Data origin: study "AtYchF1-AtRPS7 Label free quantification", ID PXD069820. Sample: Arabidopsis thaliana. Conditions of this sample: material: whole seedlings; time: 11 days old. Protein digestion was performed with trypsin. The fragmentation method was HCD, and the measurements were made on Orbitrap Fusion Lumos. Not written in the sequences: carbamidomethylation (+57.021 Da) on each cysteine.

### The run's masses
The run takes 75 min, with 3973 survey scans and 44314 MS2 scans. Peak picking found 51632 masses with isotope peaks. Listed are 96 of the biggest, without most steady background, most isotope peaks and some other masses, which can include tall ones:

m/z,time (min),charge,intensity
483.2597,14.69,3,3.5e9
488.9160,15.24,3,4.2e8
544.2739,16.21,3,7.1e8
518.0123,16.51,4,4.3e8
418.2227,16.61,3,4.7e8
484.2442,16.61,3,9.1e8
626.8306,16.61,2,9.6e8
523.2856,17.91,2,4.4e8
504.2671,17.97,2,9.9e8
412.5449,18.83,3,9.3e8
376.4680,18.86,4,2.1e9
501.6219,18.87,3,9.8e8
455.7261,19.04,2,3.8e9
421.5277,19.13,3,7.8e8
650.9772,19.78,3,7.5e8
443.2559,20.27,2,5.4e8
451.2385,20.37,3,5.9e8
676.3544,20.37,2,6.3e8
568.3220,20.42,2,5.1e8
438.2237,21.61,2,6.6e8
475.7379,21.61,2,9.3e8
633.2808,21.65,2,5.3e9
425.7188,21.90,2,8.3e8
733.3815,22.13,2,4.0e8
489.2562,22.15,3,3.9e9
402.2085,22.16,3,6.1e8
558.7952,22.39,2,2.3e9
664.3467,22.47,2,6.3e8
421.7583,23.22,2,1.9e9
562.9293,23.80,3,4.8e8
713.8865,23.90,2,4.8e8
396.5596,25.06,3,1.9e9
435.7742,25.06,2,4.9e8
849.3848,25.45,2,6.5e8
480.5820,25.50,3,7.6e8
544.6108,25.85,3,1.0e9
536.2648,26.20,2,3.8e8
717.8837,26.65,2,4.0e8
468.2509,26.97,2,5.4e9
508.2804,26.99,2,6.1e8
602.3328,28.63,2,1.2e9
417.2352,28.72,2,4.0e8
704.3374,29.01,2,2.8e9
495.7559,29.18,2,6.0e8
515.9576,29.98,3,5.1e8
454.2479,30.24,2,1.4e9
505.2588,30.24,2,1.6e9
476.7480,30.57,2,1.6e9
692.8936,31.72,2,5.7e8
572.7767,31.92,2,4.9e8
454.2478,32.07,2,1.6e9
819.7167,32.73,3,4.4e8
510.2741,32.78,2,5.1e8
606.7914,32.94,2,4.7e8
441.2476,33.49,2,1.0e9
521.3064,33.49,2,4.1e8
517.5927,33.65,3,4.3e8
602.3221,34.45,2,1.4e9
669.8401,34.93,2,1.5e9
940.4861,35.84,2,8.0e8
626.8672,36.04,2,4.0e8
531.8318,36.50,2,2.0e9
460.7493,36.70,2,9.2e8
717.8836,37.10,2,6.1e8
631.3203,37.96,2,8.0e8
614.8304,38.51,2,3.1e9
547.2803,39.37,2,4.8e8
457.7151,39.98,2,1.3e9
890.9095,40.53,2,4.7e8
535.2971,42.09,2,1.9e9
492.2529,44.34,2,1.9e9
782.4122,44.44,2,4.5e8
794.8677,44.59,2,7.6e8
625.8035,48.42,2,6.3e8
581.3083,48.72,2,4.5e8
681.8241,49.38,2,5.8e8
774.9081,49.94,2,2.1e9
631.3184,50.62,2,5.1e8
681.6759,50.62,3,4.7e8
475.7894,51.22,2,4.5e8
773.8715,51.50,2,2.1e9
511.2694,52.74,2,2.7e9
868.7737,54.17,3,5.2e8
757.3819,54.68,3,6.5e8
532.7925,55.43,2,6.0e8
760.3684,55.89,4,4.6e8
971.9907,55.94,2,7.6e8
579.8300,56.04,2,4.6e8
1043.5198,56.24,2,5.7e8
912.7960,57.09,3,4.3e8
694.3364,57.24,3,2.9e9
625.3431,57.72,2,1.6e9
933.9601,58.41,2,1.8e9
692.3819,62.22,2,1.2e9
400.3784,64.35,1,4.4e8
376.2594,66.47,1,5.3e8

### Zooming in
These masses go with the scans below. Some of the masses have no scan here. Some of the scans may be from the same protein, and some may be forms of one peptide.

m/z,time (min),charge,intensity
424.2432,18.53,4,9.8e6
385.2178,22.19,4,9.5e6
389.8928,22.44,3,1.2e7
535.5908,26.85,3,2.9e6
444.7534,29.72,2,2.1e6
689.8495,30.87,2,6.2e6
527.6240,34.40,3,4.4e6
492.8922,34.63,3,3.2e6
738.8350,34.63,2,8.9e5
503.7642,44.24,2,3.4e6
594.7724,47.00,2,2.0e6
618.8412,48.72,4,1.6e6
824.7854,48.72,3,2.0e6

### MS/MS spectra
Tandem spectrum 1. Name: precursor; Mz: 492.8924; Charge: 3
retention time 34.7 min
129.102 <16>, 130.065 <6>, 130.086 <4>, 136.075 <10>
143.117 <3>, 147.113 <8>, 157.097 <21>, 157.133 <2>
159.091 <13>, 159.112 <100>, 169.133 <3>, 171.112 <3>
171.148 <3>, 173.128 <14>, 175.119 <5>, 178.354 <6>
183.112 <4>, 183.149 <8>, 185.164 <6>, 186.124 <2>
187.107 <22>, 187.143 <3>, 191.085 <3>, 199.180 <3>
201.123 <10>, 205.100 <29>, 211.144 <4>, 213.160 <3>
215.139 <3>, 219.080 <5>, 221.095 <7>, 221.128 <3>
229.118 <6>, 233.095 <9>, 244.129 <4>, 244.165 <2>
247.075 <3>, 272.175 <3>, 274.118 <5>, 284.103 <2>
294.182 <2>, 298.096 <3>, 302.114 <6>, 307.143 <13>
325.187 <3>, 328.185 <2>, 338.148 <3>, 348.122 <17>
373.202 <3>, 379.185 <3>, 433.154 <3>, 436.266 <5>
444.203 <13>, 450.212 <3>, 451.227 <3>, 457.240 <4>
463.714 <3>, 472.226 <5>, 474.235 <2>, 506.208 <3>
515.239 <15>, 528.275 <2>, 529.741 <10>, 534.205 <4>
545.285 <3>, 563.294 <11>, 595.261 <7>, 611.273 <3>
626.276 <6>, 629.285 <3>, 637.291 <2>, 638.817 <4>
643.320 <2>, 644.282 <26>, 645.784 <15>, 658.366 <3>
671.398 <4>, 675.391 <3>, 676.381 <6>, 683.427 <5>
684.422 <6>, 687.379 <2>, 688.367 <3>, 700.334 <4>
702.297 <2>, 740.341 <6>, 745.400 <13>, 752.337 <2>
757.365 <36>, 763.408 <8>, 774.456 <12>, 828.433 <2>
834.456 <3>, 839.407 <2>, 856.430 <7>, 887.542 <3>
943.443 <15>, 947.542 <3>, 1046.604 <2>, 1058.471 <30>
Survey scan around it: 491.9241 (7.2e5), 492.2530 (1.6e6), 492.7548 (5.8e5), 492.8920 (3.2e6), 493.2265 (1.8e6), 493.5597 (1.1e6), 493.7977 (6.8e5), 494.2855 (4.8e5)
Candidate: SVTMDWLEAHCK, probability 99%
Source protein: Citrate synthase 4, mitochondrial (CSY4, P20115)
Annotation: [(129.102, "y1-18"), (130.086, "y1-17"), (147.113, "y1"), (159.091, "Imm-W"), (159.112, "a2"), (173.128, "internal-VT-28"), (183.112, "internal-VT-18"), (187.107, "b2"), (201.123, "internal-VT"), (205.100, "internal-TM-28"), (219.080, "internal-MD-28"), (233.095, "internal-TM"), (247.075, "internal-MD"), (274.118, "internal-DW-28"), (298.096, "internal-HC"), (302.114, "internal-DW"), (307.143, "y2"), (338.148, "internal-EAH"), (348.122, "internal-TMD"), (379.185, "y6^2"), (433.154, "internal-MDW"), (444.203, "y3"), (451.227, "internal-LEAH"), (463.714, "y7-17^2"), (472.226, "y7^2"), (515.239, "y4"), (529.741, "y8^2"), (534.205, "internal-TMDW"), (595.261, "y9^2"), (626.276, "y5-18"), (644.282, "y5"), (645.784, "y10^2"), (702.297, "b6-18"), (740.341, "y6-17"), (757.365, "y6"), (943.443, "y7"), (1058.471, "y8")]

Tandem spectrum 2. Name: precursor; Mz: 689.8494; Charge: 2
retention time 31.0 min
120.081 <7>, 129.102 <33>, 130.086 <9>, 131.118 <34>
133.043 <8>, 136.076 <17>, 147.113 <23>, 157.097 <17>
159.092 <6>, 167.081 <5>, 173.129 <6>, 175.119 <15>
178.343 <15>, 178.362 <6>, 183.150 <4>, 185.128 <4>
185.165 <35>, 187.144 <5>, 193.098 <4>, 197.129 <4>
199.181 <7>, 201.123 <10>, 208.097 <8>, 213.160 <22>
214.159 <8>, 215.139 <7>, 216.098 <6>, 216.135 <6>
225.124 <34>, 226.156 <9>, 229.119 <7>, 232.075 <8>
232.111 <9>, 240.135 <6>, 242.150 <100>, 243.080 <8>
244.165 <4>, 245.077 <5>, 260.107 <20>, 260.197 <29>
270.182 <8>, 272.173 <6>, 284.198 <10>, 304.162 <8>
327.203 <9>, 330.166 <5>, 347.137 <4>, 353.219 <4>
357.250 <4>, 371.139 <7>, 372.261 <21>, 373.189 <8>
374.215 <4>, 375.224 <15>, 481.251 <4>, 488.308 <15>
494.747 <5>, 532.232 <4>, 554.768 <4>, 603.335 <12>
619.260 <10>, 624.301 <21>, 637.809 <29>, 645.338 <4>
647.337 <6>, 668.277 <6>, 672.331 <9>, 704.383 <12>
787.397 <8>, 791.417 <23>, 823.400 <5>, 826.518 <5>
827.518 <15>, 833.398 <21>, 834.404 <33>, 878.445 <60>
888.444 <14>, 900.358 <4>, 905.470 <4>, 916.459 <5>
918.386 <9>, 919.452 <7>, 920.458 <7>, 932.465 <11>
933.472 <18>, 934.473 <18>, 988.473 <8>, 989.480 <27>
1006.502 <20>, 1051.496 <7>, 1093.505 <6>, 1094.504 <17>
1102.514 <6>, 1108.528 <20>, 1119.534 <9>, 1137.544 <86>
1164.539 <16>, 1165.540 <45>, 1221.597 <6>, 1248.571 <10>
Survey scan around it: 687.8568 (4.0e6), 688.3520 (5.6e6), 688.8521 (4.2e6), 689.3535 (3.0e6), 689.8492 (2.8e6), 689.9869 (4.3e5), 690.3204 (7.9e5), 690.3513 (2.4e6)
Candidate: IQMQSSTDLDLK, probability 99%
Source protein: Citrate synthase 4, mitochondrial (CSY4, P20115)
Annotation: [(129.102, "y1-18"), (130.086, "y1-17"), (147.113, "y1"), (225.124, "b2-17"), (242.150, "b2"), (260.197, "y2"), (330.166, "internal-TDL"), (347.137, "internal-MQS"), (373.189, "b3"), (375.224, "y3"), (488.308, "y4"), (494.747, "y9-18^2"), (603.335, "y5"), (624.301, "y11-18^2"), (704.383, "y6"), (791.417, "y7"), (878.445, "y8"), (989.480, "y9-17"), (1006.502, "y9"), (1119.534, "y10-18"), (1137.544, "y10"), (1248.571, "y11-17")]

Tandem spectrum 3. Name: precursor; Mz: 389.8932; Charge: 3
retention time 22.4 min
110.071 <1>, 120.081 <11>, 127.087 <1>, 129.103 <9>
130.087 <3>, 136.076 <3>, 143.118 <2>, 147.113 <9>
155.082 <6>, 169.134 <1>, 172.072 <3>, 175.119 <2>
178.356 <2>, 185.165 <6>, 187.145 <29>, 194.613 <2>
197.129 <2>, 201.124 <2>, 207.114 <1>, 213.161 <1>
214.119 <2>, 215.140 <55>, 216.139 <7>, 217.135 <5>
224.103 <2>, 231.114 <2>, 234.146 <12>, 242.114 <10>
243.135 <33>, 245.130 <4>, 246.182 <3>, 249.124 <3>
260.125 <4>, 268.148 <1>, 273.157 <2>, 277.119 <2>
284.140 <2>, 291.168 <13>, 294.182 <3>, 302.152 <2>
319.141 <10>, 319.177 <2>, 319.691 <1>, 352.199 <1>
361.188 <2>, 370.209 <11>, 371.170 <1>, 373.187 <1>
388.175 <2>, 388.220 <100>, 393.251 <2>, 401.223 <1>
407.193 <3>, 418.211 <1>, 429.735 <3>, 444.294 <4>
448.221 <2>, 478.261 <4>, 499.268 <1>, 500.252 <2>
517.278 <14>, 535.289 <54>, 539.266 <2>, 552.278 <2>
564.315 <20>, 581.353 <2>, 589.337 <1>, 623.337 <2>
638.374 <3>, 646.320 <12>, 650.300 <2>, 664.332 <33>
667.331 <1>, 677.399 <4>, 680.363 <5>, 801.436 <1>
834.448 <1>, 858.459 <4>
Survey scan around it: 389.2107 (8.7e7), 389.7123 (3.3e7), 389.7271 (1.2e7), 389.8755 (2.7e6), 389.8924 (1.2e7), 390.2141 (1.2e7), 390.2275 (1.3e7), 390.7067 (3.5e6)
Candidate: VIPGYGHGVLR, probability 90%
Source protein: Citrate synthase 4, mitochondrial (CSY4, P20115)
Annotation: [(110.071, "Imm-H"), (136.076, "Imm-Y"), (175.119, "y1"), (185.165, "a2"), (213.161, "b2"), (319.177, "y9^3"), (319.691, "y6^2"), (401.223, "y7^2"), (429.735, "y8^2"), (444.294, "y4"), (478.261, "y9^2"), (581.353, "y5"), (638.374, "y6"), (801.436, "y7"), (858.459, "y8")]

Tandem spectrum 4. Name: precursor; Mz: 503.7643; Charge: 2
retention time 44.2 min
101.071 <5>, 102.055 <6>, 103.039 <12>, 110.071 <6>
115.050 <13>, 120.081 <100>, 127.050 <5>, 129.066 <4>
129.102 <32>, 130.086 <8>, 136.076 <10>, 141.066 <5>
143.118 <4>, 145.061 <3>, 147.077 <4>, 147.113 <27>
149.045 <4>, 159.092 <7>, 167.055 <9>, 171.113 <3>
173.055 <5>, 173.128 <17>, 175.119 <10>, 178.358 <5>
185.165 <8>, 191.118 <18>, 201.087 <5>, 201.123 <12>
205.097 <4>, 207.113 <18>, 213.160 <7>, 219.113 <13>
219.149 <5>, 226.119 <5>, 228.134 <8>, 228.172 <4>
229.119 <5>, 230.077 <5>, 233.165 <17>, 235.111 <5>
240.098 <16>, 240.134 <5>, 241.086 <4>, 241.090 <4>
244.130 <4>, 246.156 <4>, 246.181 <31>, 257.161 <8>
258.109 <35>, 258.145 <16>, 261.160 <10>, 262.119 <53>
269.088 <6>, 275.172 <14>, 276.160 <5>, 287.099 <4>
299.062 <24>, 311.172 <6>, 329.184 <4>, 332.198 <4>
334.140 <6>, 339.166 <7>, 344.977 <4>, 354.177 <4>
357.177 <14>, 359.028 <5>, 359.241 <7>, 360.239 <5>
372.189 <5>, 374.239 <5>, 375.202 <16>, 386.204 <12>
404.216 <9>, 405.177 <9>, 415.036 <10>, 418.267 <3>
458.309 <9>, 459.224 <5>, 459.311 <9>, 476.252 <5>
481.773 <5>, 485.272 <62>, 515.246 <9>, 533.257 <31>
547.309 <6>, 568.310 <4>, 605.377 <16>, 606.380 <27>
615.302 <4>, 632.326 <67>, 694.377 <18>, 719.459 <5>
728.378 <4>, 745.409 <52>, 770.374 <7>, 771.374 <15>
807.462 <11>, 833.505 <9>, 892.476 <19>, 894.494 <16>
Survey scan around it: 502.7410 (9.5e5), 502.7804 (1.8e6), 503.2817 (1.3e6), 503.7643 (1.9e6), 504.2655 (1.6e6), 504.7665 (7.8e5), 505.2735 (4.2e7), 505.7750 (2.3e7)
Candidate: (carb)-AFLVEEQK, probability 90%
Source protein: Large ribosomal subunit protein eL34z (RPL34A, Q42351) (or a close relative)
Annotation: [(101.071, "Imm-Q"), (102.055, "Imm-E"), (115.050, "b1"), (120.081, "Imm-F"), (129.102, "y1-18"), (130.086, "y1-17"), (147.113, "y1"), (257.161, "y2-18"), (258.145, "y2-17"), (262.119, "b2"), (275.172, "y2"), (375.202, "b3"), (386.204, "y3-18"), (404.216, "y3"), (515.246, "y4-18"), (533.257, "y4"), (615.302, "y5-17"), (632.326, "y5"), (728.378, "y6-17"), (745.409, "y6"), (892.476, "y7")]

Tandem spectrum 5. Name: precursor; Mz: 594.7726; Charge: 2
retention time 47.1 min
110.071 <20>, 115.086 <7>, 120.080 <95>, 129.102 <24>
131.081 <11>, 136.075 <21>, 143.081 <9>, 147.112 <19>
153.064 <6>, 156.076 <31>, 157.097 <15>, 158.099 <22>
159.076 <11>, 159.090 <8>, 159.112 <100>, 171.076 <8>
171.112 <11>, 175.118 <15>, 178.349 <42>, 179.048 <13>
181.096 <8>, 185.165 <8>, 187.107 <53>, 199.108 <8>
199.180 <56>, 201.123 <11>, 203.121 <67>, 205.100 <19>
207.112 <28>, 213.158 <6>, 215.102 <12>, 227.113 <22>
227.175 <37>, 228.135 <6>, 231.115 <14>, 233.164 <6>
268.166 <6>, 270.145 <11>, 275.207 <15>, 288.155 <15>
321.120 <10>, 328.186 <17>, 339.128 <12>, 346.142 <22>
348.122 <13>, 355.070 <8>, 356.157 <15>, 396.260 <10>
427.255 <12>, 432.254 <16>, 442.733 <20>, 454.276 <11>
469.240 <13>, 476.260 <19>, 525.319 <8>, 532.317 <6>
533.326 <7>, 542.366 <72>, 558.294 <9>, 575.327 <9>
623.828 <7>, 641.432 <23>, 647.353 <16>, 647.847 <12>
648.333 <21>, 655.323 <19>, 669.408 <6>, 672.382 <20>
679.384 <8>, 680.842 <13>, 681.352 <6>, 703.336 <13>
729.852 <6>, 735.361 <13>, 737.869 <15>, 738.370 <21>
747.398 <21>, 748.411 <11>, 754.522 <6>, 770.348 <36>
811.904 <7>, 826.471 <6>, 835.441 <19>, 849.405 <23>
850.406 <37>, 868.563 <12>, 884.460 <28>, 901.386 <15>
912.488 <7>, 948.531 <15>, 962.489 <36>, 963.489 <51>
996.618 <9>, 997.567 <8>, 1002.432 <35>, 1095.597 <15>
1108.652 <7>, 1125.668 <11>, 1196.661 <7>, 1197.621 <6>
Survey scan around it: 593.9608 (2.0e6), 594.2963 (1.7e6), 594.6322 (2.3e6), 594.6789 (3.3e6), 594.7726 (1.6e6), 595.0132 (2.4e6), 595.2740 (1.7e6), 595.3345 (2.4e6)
Compared with scan 1, this peptide measures about 288.12 Da lighter. Recurring here: scan 1's b2. Shifted by that mass: scan 1's y3 to 156.076 (y1 here), y4 to 227.113 (y2 here), y5 to 356.157 (y3 here), y6 to 469.240 (y4 here), y7 to 655.323 (y5 here).
Candidate: SVTMDWLEAH, probability 99%
Source protein: Citrate synthase 4, mitochondrial (CSY4, P20115)
Annotation: [(110.071, "Imm-H"), (156.076, "y1"), (159.090, "Imm-W"), (159.112, "a2"), (187.107, "b2"), (227.113, "y2"), (270.145, "b3-18"), (288.155, "b3"), (348.122, "internal-TMD"), (356.157, "y3"), (469.240, "y4"), (655.323, "y5"), (770.348, "y6"), (901.386, "y7"), (1002.432, "y8")]

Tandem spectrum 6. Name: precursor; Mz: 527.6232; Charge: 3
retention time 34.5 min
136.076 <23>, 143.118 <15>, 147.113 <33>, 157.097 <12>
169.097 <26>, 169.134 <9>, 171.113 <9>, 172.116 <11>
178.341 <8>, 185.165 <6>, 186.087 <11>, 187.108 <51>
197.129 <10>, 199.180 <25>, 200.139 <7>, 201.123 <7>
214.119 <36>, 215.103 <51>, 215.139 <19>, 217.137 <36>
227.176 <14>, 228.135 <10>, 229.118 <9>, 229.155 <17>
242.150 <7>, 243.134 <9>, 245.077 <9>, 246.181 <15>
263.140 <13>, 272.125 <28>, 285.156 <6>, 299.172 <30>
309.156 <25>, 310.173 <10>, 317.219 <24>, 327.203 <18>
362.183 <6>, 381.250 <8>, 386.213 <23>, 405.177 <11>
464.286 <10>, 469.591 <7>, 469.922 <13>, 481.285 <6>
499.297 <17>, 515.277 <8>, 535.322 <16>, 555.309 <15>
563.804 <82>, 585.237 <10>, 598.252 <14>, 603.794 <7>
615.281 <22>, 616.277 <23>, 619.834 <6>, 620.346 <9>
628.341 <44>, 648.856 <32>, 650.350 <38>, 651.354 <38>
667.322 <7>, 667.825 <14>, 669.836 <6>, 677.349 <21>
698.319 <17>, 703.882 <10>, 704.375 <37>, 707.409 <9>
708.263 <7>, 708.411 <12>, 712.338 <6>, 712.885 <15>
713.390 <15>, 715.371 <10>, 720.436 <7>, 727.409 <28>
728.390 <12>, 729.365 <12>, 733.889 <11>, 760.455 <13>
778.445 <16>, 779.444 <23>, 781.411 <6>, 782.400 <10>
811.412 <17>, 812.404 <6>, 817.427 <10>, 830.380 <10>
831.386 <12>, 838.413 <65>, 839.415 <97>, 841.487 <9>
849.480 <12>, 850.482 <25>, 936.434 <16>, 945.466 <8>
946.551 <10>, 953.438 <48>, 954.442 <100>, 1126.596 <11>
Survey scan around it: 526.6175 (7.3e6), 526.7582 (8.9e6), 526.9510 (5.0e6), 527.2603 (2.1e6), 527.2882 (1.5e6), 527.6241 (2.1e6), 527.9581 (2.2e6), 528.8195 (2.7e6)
Candidate: (carb)-IQGIPHLRPSEYK, probability 90%
Source protein: Large ribosomal subunit protein eL34z (RPL34A, Q42351)
Annotation: [(136.076, "Imm-Y"), (147.113, "y1"), (157.097, "b1"), (285.156, "b2"), (310.173, "y2"), (515.277, "y8^2"), (563.804, "y9^2"), (620.346, "y10^2"), (648.856, "y11^2"), (703.882, "y12-18^2"), (704.375, "y12-17^2"), (712.885, "y12^2"), (713.390, "y12^2 iso1"), (1126.596, "y9")]

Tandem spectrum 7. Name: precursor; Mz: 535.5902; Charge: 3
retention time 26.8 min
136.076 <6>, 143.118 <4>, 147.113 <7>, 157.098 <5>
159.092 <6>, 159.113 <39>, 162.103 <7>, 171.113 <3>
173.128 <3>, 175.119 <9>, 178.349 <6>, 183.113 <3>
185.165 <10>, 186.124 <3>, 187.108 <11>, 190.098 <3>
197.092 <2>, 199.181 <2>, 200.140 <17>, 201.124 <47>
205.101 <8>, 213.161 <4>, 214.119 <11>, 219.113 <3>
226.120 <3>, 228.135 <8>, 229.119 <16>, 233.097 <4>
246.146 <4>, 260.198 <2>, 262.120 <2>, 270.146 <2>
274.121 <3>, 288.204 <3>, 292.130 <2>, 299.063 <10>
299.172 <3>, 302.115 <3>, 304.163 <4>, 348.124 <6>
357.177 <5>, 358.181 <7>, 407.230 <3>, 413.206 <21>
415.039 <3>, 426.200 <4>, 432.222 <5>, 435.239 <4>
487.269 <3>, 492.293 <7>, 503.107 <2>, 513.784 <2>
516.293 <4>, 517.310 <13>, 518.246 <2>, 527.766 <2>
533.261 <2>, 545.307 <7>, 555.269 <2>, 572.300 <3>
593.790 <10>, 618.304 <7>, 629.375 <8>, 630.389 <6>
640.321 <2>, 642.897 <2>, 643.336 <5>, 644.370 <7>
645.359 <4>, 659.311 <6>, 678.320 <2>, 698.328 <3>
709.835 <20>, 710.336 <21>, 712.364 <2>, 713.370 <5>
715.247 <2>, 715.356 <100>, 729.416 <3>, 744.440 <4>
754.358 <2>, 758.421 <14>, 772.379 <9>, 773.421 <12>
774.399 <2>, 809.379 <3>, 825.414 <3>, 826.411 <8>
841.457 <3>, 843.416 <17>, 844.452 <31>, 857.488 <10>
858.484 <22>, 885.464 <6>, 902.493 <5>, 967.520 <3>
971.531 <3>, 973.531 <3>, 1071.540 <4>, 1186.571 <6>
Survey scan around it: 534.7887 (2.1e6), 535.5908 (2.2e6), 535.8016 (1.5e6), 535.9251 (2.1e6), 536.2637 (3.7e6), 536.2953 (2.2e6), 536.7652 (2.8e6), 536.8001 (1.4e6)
Against scan 1, this peptide measures about 128.09 Da heavier. Recurring here: scan 1's b2 and y1. Moved by the same mass: that scan's y2 to 435.239 (y3 here), y3 to 572.300 (y4 here), y4 to 643.336 (y5 here), y5 to 772.379 (y6 here), y6 to 885.464 (y7 here).
Candidate: SVTMDWLEAHCKK, probability 99%
Source protein: Citrate synthase 4, mitochondrial (CSY4, P20115)
Annotation: [(147.113, "y1"), (159.092, "Imm-W"), (159.113, "a2"), (187.108, "b2"), (270.146, "b3-18"), (435.239, "y3"), (527.766, "y8-17^2"), (555.269, "y4-17"), (572.300, "y4"), (593.790, "y9^2"), (643.336, "y5"), (659.311, "y10^2"), (709.835, "y11^2"), (710.336, "y11^2 iso1"), (772.379, "y6"), (885.464, "y7"), (1071.540, "y8"), (1186.571, "y9")]
Apparently also in the isolation window: DIQPWQER (2+), giving y1 175.119, b2 229.119, y2 304.163, b3 357.177, y3 432.222, y4 618.304, y5 715.356, y6 843.416

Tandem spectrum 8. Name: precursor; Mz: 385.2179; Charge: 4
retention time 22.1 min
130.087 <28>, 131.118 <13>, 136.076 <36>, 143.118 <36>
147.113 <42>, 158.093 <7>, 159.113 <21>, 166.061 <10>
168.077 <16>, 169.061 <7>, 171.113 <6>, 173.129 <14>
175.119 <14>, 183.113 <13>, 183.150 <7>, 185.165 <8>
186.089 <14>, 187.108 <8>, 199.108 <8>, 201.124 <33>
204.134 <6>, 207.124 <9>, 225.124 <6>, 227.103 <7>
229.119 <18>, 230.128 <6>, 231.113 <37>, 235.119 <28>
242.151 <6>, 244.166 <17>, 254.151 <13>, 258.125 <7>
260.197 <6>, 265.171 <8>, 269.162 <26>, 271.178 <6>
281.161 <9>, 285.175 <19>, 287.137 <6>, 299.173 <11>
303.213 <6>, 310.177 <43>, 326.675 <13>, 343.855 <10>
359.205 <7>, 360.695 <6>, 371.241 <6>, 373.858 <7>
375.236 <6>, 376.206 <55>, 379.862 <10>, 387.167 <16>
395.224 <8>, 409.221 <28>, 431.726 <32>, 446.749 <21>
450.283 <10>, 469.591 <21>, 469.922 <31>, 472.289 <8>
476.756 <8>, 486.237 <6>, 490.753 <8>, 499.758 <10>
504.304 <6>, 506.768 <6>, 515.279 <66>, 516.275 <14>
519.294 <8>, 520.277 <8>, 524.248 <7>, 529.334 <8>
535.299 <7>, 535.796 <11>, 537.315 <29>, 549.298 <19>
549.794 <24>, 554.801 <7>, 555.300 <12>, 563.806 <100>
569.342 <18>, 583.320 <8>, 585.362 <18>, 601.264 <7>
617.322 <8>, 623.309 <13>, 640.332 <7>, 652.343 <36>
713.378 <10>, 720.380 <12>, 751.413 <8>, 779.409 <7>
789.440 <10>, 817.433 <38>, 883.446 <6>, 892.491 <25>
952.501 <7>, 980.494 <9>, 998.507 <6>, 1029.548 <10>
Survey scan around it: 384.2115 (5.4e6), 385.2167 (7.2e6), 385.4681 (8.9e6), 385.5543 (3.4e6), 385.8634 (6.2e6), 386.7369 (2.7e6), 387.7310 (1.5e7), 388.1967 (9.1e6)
Compared with scan 6, the neutral mass is about 43.01 Da lighter. Recurring here: that scan's y1, y2, y8^2 and y9^2. Shifted by that mass: that scan's b2 to 242.151.
Candidate: IQGIPHLRPSEYK, probability 99%
Source protein: Large ribosomal subunit protein eL34z (RPL34A, Q42351)
Annotation: [(130.087, "y1-17"), (136.076, "Imm-Y"), (147.113, "y1"), (225.124, "b2-17"), (242.151, "b2"), (271.178, "a3"), (281.161, "b3-18"), (299.173, "b3"), (310.177, "y2"), (343.855, "y8^3"), (376.206, "y9^3"), (446.749, "y7^2"), (504.304, "internal-PHLR"), (506.768, "y8-17^2"), (515.279, "y8^2"), (554.801, "y9-18^2"), (563.806, "y9^2"), (623.309, "y5"), (779.409, "y6"), (892.491, "y7"), (1029.548, "y8")]
Apparently also in the isolation window: QFEVDSFRK (3+), giving y2 303.213, y3 450.283, y4 537.315, y5 652.343, y6 751.413

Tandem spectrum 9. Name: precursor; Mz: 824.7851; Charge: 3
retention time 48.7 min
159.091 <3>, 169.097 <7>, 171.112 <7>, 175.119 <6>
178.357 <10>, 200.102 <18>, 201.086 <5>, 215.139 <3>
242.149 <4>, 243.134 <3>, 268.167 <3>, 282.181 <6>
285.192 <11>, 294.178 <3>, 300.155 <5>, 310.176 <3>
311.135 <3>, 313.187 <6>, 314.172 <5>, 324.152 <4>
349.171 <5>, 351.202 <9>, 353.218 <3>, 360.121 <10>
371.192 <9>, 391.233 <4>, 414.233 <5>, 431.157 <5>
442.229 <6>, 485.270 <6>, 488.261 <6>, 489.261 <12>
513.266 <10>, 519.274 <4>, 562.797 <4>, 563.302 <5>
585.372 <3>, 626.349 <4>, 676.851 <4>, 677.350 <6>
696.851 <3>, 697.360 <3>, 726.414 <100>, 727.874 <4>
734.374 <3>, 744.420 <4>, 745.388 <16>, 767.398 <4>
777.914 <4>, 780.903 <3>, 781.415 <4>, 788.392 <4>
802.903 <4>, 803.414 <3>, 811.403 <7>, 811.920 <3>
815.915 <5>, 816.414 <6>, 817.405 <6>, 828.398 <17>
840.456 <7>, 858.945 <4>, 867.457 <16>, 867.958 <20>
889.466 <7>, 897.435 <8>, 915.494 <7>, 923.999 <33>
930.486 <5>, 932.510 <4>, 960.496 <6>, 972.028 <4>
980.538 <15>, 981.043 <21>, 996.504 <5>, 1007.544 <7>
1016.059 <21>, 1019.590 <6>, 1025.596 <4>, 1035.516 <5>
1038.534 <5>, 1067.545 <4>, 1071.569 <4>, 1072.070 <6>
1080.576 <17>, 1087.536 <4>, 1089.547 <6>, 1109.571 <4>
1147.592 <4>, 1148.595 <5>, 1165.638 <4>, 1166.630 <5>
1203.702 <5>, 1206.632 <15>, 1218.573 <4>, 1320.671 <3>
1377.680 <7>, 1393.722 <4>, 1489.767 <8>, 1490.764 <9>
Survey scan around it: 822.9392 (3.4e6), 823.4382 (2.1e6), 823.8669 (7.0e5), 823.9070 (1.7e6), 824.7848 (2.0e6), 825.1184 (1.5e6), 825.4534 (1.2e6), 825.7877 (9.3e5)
Candidate: AAGLEAIISIRPGNAPLPENHGFK, probability 99%
Source protein: Probable bifunctional methylthioribulose-1-phosphate dehydratase/enolase-phosphatase E1 (At5g53850, Q9FN41)
Annotation: [(200.102, "b3"), (242.149, "internal-AGL"), (282.181, "internal-APL"), (285.192, "a4"), (294.178, "y2"), (300.155, "internal-GLE"), (313.187, "b4"), (314.172, "internal-LEA"), (351.202, "y3"), (371.192, "internal-AGLE"), (414.233, "a5"), (442.229, "b5"), (485.270, "a6"), (488.261, "y4"), (513.266, "b6"), (626.349, "b7"), (767.398, "y14^2"), (828.398, "y7"), (858.945, "y16-17^2"), (867.457, "y16^2"), (867.958, "y16^2 iso1"), (923.999, "y17^2"), (972.028, "y18-17^2"), (980.538, "y18^2"), (981.043, "y18^2 iso1"), (1007.544, "y19-17^2"), (1016.059, "y19^2"), (1038.534, "y9"), (1071.569, "y20-18^2"), (1072.070, "y20-17^2"), (1080.576, "y20^2"), (1109.571, "y10"), (1165.638, "y22^2"), (1377.680, "y13")]

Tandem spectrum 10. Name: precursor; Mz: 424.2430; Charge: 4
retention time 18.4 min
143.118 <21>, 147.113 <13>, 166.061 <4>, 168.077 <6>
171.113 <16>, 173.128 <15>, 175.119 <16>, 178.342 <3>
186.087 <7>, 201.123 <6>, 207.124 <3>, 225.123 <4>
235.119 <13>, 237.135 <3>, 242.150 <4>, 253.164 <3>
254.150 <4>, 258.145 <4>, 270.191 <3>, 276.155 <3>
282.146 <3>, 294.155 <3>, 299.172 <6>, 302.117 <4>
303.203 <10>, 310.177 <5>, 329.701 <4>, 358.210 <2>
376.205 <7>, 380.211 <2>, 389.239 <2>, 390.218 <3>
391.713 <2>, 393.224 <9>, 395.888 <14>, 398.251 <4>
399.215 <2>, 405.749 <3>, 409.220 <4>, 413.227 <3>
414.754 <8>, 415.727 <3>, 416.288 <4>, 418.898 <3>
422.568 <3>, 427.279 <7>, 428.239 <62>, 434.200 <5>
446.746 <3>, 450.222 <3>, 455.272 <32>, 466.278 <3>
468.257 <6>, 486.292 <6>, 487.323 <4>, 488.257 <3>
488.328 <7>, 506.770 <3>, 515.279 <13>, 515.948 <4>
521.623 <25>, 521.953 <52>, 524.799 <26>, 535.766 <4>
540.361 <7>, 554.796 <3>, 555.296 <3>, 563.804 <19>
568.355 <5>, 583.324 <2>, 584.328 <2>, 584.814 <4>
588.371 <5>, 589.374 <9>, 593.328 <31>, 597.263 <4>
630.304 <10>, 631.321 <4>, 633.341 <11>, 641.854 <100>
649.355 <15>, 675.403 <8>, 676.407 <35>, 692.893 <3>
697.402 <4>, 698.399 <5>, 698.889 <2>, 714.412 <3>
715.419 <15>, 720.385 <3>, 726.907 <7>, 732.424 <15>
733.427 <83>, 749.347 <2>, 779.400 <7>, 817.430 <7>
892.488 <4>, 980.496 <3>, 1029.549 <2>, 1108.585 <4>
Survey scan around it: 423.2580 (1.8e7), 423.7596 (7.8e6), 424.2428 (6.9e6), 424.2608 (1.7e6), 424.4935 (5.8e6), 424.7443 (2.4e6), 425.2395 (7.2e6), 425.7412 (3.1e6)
Candidate: no reliable match
Part of the spectrum fits: LGSTAIGVK (2+), giving y1 147.113, b2 171.113, b3 258.145, y3 303.203, y4 416.288, y5 487.323, y6 588.371, y7 675.403, y8 732.424

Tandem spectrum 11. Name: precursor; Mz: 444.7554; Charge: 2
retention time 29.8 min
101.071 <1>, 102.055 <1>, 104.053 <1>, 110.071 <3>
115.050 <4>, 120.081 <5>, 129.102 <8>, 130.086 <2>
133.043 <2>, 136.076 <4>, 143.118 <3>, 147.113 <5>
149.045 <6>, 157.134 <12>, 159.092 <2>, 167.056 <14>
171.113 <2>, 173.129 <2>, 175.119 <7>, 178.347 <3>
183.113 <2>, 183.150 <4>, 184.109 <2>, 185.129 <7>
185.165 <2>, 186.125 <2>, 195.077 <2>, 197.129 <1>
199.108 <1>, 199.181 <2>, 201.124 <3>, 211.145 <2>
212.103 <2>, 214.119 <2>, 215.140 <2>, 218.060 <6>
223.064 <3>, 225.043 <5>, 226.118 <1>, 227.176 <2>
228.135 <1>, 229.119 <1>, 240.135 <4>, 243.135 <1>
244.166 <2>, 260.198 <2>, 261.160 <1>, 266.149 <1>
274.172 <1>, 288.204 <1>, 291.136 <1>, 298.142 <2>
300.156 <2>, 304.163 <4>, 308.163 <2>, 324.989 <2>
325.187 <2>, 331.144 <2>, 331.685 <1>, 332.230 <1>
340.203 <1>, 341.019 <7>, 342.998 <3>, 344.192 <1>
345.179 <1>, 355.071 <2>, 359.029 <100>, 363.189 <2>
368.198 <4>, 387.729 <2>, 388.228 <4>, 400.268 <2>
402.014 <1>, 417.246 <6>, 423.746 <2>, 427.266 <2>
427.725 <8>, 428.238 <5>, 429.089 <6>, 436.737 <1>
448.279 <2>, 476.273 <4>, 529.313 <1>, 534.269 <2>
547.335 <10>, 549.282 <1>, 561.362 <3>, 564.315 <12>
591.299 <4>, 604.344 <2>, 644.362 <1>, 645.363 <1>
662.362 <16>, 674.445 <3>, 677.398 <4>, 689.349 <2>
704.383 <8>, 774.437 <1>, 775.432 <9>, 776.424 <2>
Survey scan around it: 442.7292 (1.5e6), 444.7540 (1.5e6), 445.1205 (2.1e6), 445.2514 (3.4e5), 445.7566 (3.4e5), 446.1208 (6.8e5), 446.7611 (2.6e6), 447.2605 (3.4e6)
Candidate: LAIDLSEK, probability 90%
Source protein: RNA polymerase II transcriptional coactivator KELP (KELP, O65155)
Annotation: [(102.055, "Imm-E"), (129.102, "y1-18"), (130.086, "y1-17"), (147.113, "y1"), (157.134, "a2"), (185.129, "b2"), (345.179, "y3-18"), (363.189, "y3"), (476.273, "y4"), (591.299, "y5"), (704.383, "y6")]

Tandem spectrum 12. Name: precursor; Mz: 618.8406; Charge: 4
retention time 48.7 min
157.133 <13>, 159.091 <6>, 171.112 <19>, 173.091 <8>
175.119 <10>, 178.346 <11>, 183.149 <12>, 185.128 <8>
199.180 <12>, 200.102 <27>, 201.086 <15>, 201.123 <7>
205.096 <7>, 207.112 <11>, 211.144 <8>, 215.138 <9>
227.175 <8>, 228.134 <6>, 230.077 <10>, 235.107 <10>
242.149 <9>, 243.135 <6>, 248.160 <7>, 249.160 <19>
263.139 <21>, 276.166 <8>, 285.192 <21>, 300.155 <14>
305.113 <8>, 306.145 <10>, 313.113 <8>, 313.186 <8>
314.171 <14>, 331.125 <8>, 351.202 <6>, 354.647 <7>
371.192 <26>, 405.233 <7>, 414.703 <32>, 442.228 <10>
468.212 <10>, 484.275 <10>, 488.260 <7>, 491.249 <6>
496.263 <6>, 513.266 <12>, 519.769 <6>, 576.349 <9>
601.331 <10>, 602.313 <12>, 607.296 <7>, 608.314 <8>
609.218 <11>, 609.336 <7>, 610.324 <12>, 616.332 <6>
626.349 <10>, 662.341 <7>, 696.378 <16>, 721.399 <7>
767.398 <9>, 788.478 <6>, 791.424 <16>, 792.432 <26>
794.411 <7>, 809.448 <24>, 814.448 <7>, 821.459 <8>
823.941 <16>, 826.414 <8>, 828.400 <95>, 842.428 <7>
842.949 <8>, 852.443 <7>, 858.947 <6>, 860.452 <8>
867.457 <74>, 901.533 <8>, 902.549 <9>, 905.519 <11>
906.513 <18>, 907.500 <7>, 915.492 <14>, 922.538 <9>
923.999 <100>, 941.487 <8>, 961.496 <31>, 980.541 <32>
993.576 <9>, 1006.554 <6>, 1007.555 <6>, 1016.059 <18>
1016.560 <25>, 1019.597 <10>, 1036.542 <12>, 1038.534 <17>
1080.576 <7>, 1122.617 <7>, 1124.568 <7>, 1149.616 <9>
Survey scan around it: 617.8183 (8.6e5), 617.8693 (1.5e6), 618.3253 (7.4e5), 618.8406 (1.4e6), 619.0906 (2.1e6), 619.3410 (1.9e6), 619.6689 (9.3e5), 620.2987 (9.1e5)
Same neutral mass as scan 9, at another charge and at about the same time. Recurring here: scan 9's y7, y9, y14^2, y16^2, y17^2, y18^2, y19^2 and y20^2.
Candidate: AAGLEAIISIRPGNAPLPENHGFK, probability 99%
Source protein: Probable bifunctional methylthioribulose-1-phosphate dehydratase/enolase-phosphatase E1 (At5g53850, Q9FN41)
Annotation: [(157.133, "internal-AI-28"), (171.112, "internal-GL"), (173.091, "internal-EA-28"), (183.149, "internal-PL-28"), (185.128, "internal-AI"), (199.180, "internal-II-28"), (200.102, "b3"), (201.086, "internal-EA"), (201.123, "internal-IS"), (205.096, "internal-GF"), (211.144, "internal-PL"), (215.138, "internal-LE-28"), (227.175, "internal-II"), (242.149, "internal-AGL"), (243.135, "internal-LE"), (285.192, "a4"), (300.155, "internal-GLE"), (313.186, "b4"), (314.171, "internal-LEA"), (351.202, "y3"), (371.192, "internal-AGLE"), (414.703, "y7^2"), (442.228, "b5"), (488.260, "y4"), (513.266, "b6"), (519.769, "y9^2"), (616.332, "y17^3"), (626.349, "b7"), (767.398, "y14^2"), (823.941, "y15^2"), (828.400, "y7"), (858.947, "y16-17^2"), (867.457, "y16^2"), (915.492, "y17-17^2"), (923.999, "y17^2"), (941.487, "y8"), (980.541, "y18^2"), (1007.555, "y19-17^2"), (1016.059, "y19^2"), (1016.560, "y19^2 iso1"), (1038.534, "y9"), (1080.576, "y20^2")]

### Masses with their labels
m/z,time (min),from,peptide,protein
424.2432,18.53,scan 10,unknown,-
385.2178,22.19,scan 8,IQGIPHLRPSEYK,RPL34A
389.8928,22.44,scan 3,VIPGYGHGVLR,CSY4
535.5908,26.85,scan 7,SVTMDWLEAHCKK,CSY4
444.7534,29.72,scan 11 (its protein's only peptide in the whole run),LAIDLSEK,KELP (rests on one peptide)
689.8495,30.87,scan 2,IQMQSSTDLDLK,CSY4
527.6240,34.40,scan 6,(carb)-IQGIPHLRPSEYK,RPL34A
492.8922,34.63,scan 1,SVTMDWLEAHCK,CSY4
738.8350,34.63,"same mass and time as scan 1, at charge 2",SVTMDWLEAHCK,CSY4
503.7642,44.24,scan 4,(carb)-AFLVEEQK,RPL34A (or a close relative)
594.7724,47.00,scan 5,SVTMDWLEAH,CSY4
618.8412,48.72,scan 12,AAGLEAIISIRPGNAPLPENHGFK,At5g53850
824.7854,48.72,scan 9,AAGLEAIISIRPGNAPLPENHGFK,At5g53850

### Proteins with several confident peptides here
- Scans 1, 2, 3, 5 and 7: 5 peptides of Citrate synthase 4, mitochondrial (CSY4, P20115). These scans cover residues 31-42, 348-358 and 458-470 of its 474 residues.
- Scans 4, 6 and 8: 2 peptides of Large ribosomal subunit protein eL34z (RPL34A, Q42351). These scans cover residues 51-63 and 94-101 of its 120 residues. 1 of the peptides could also come from a close relative.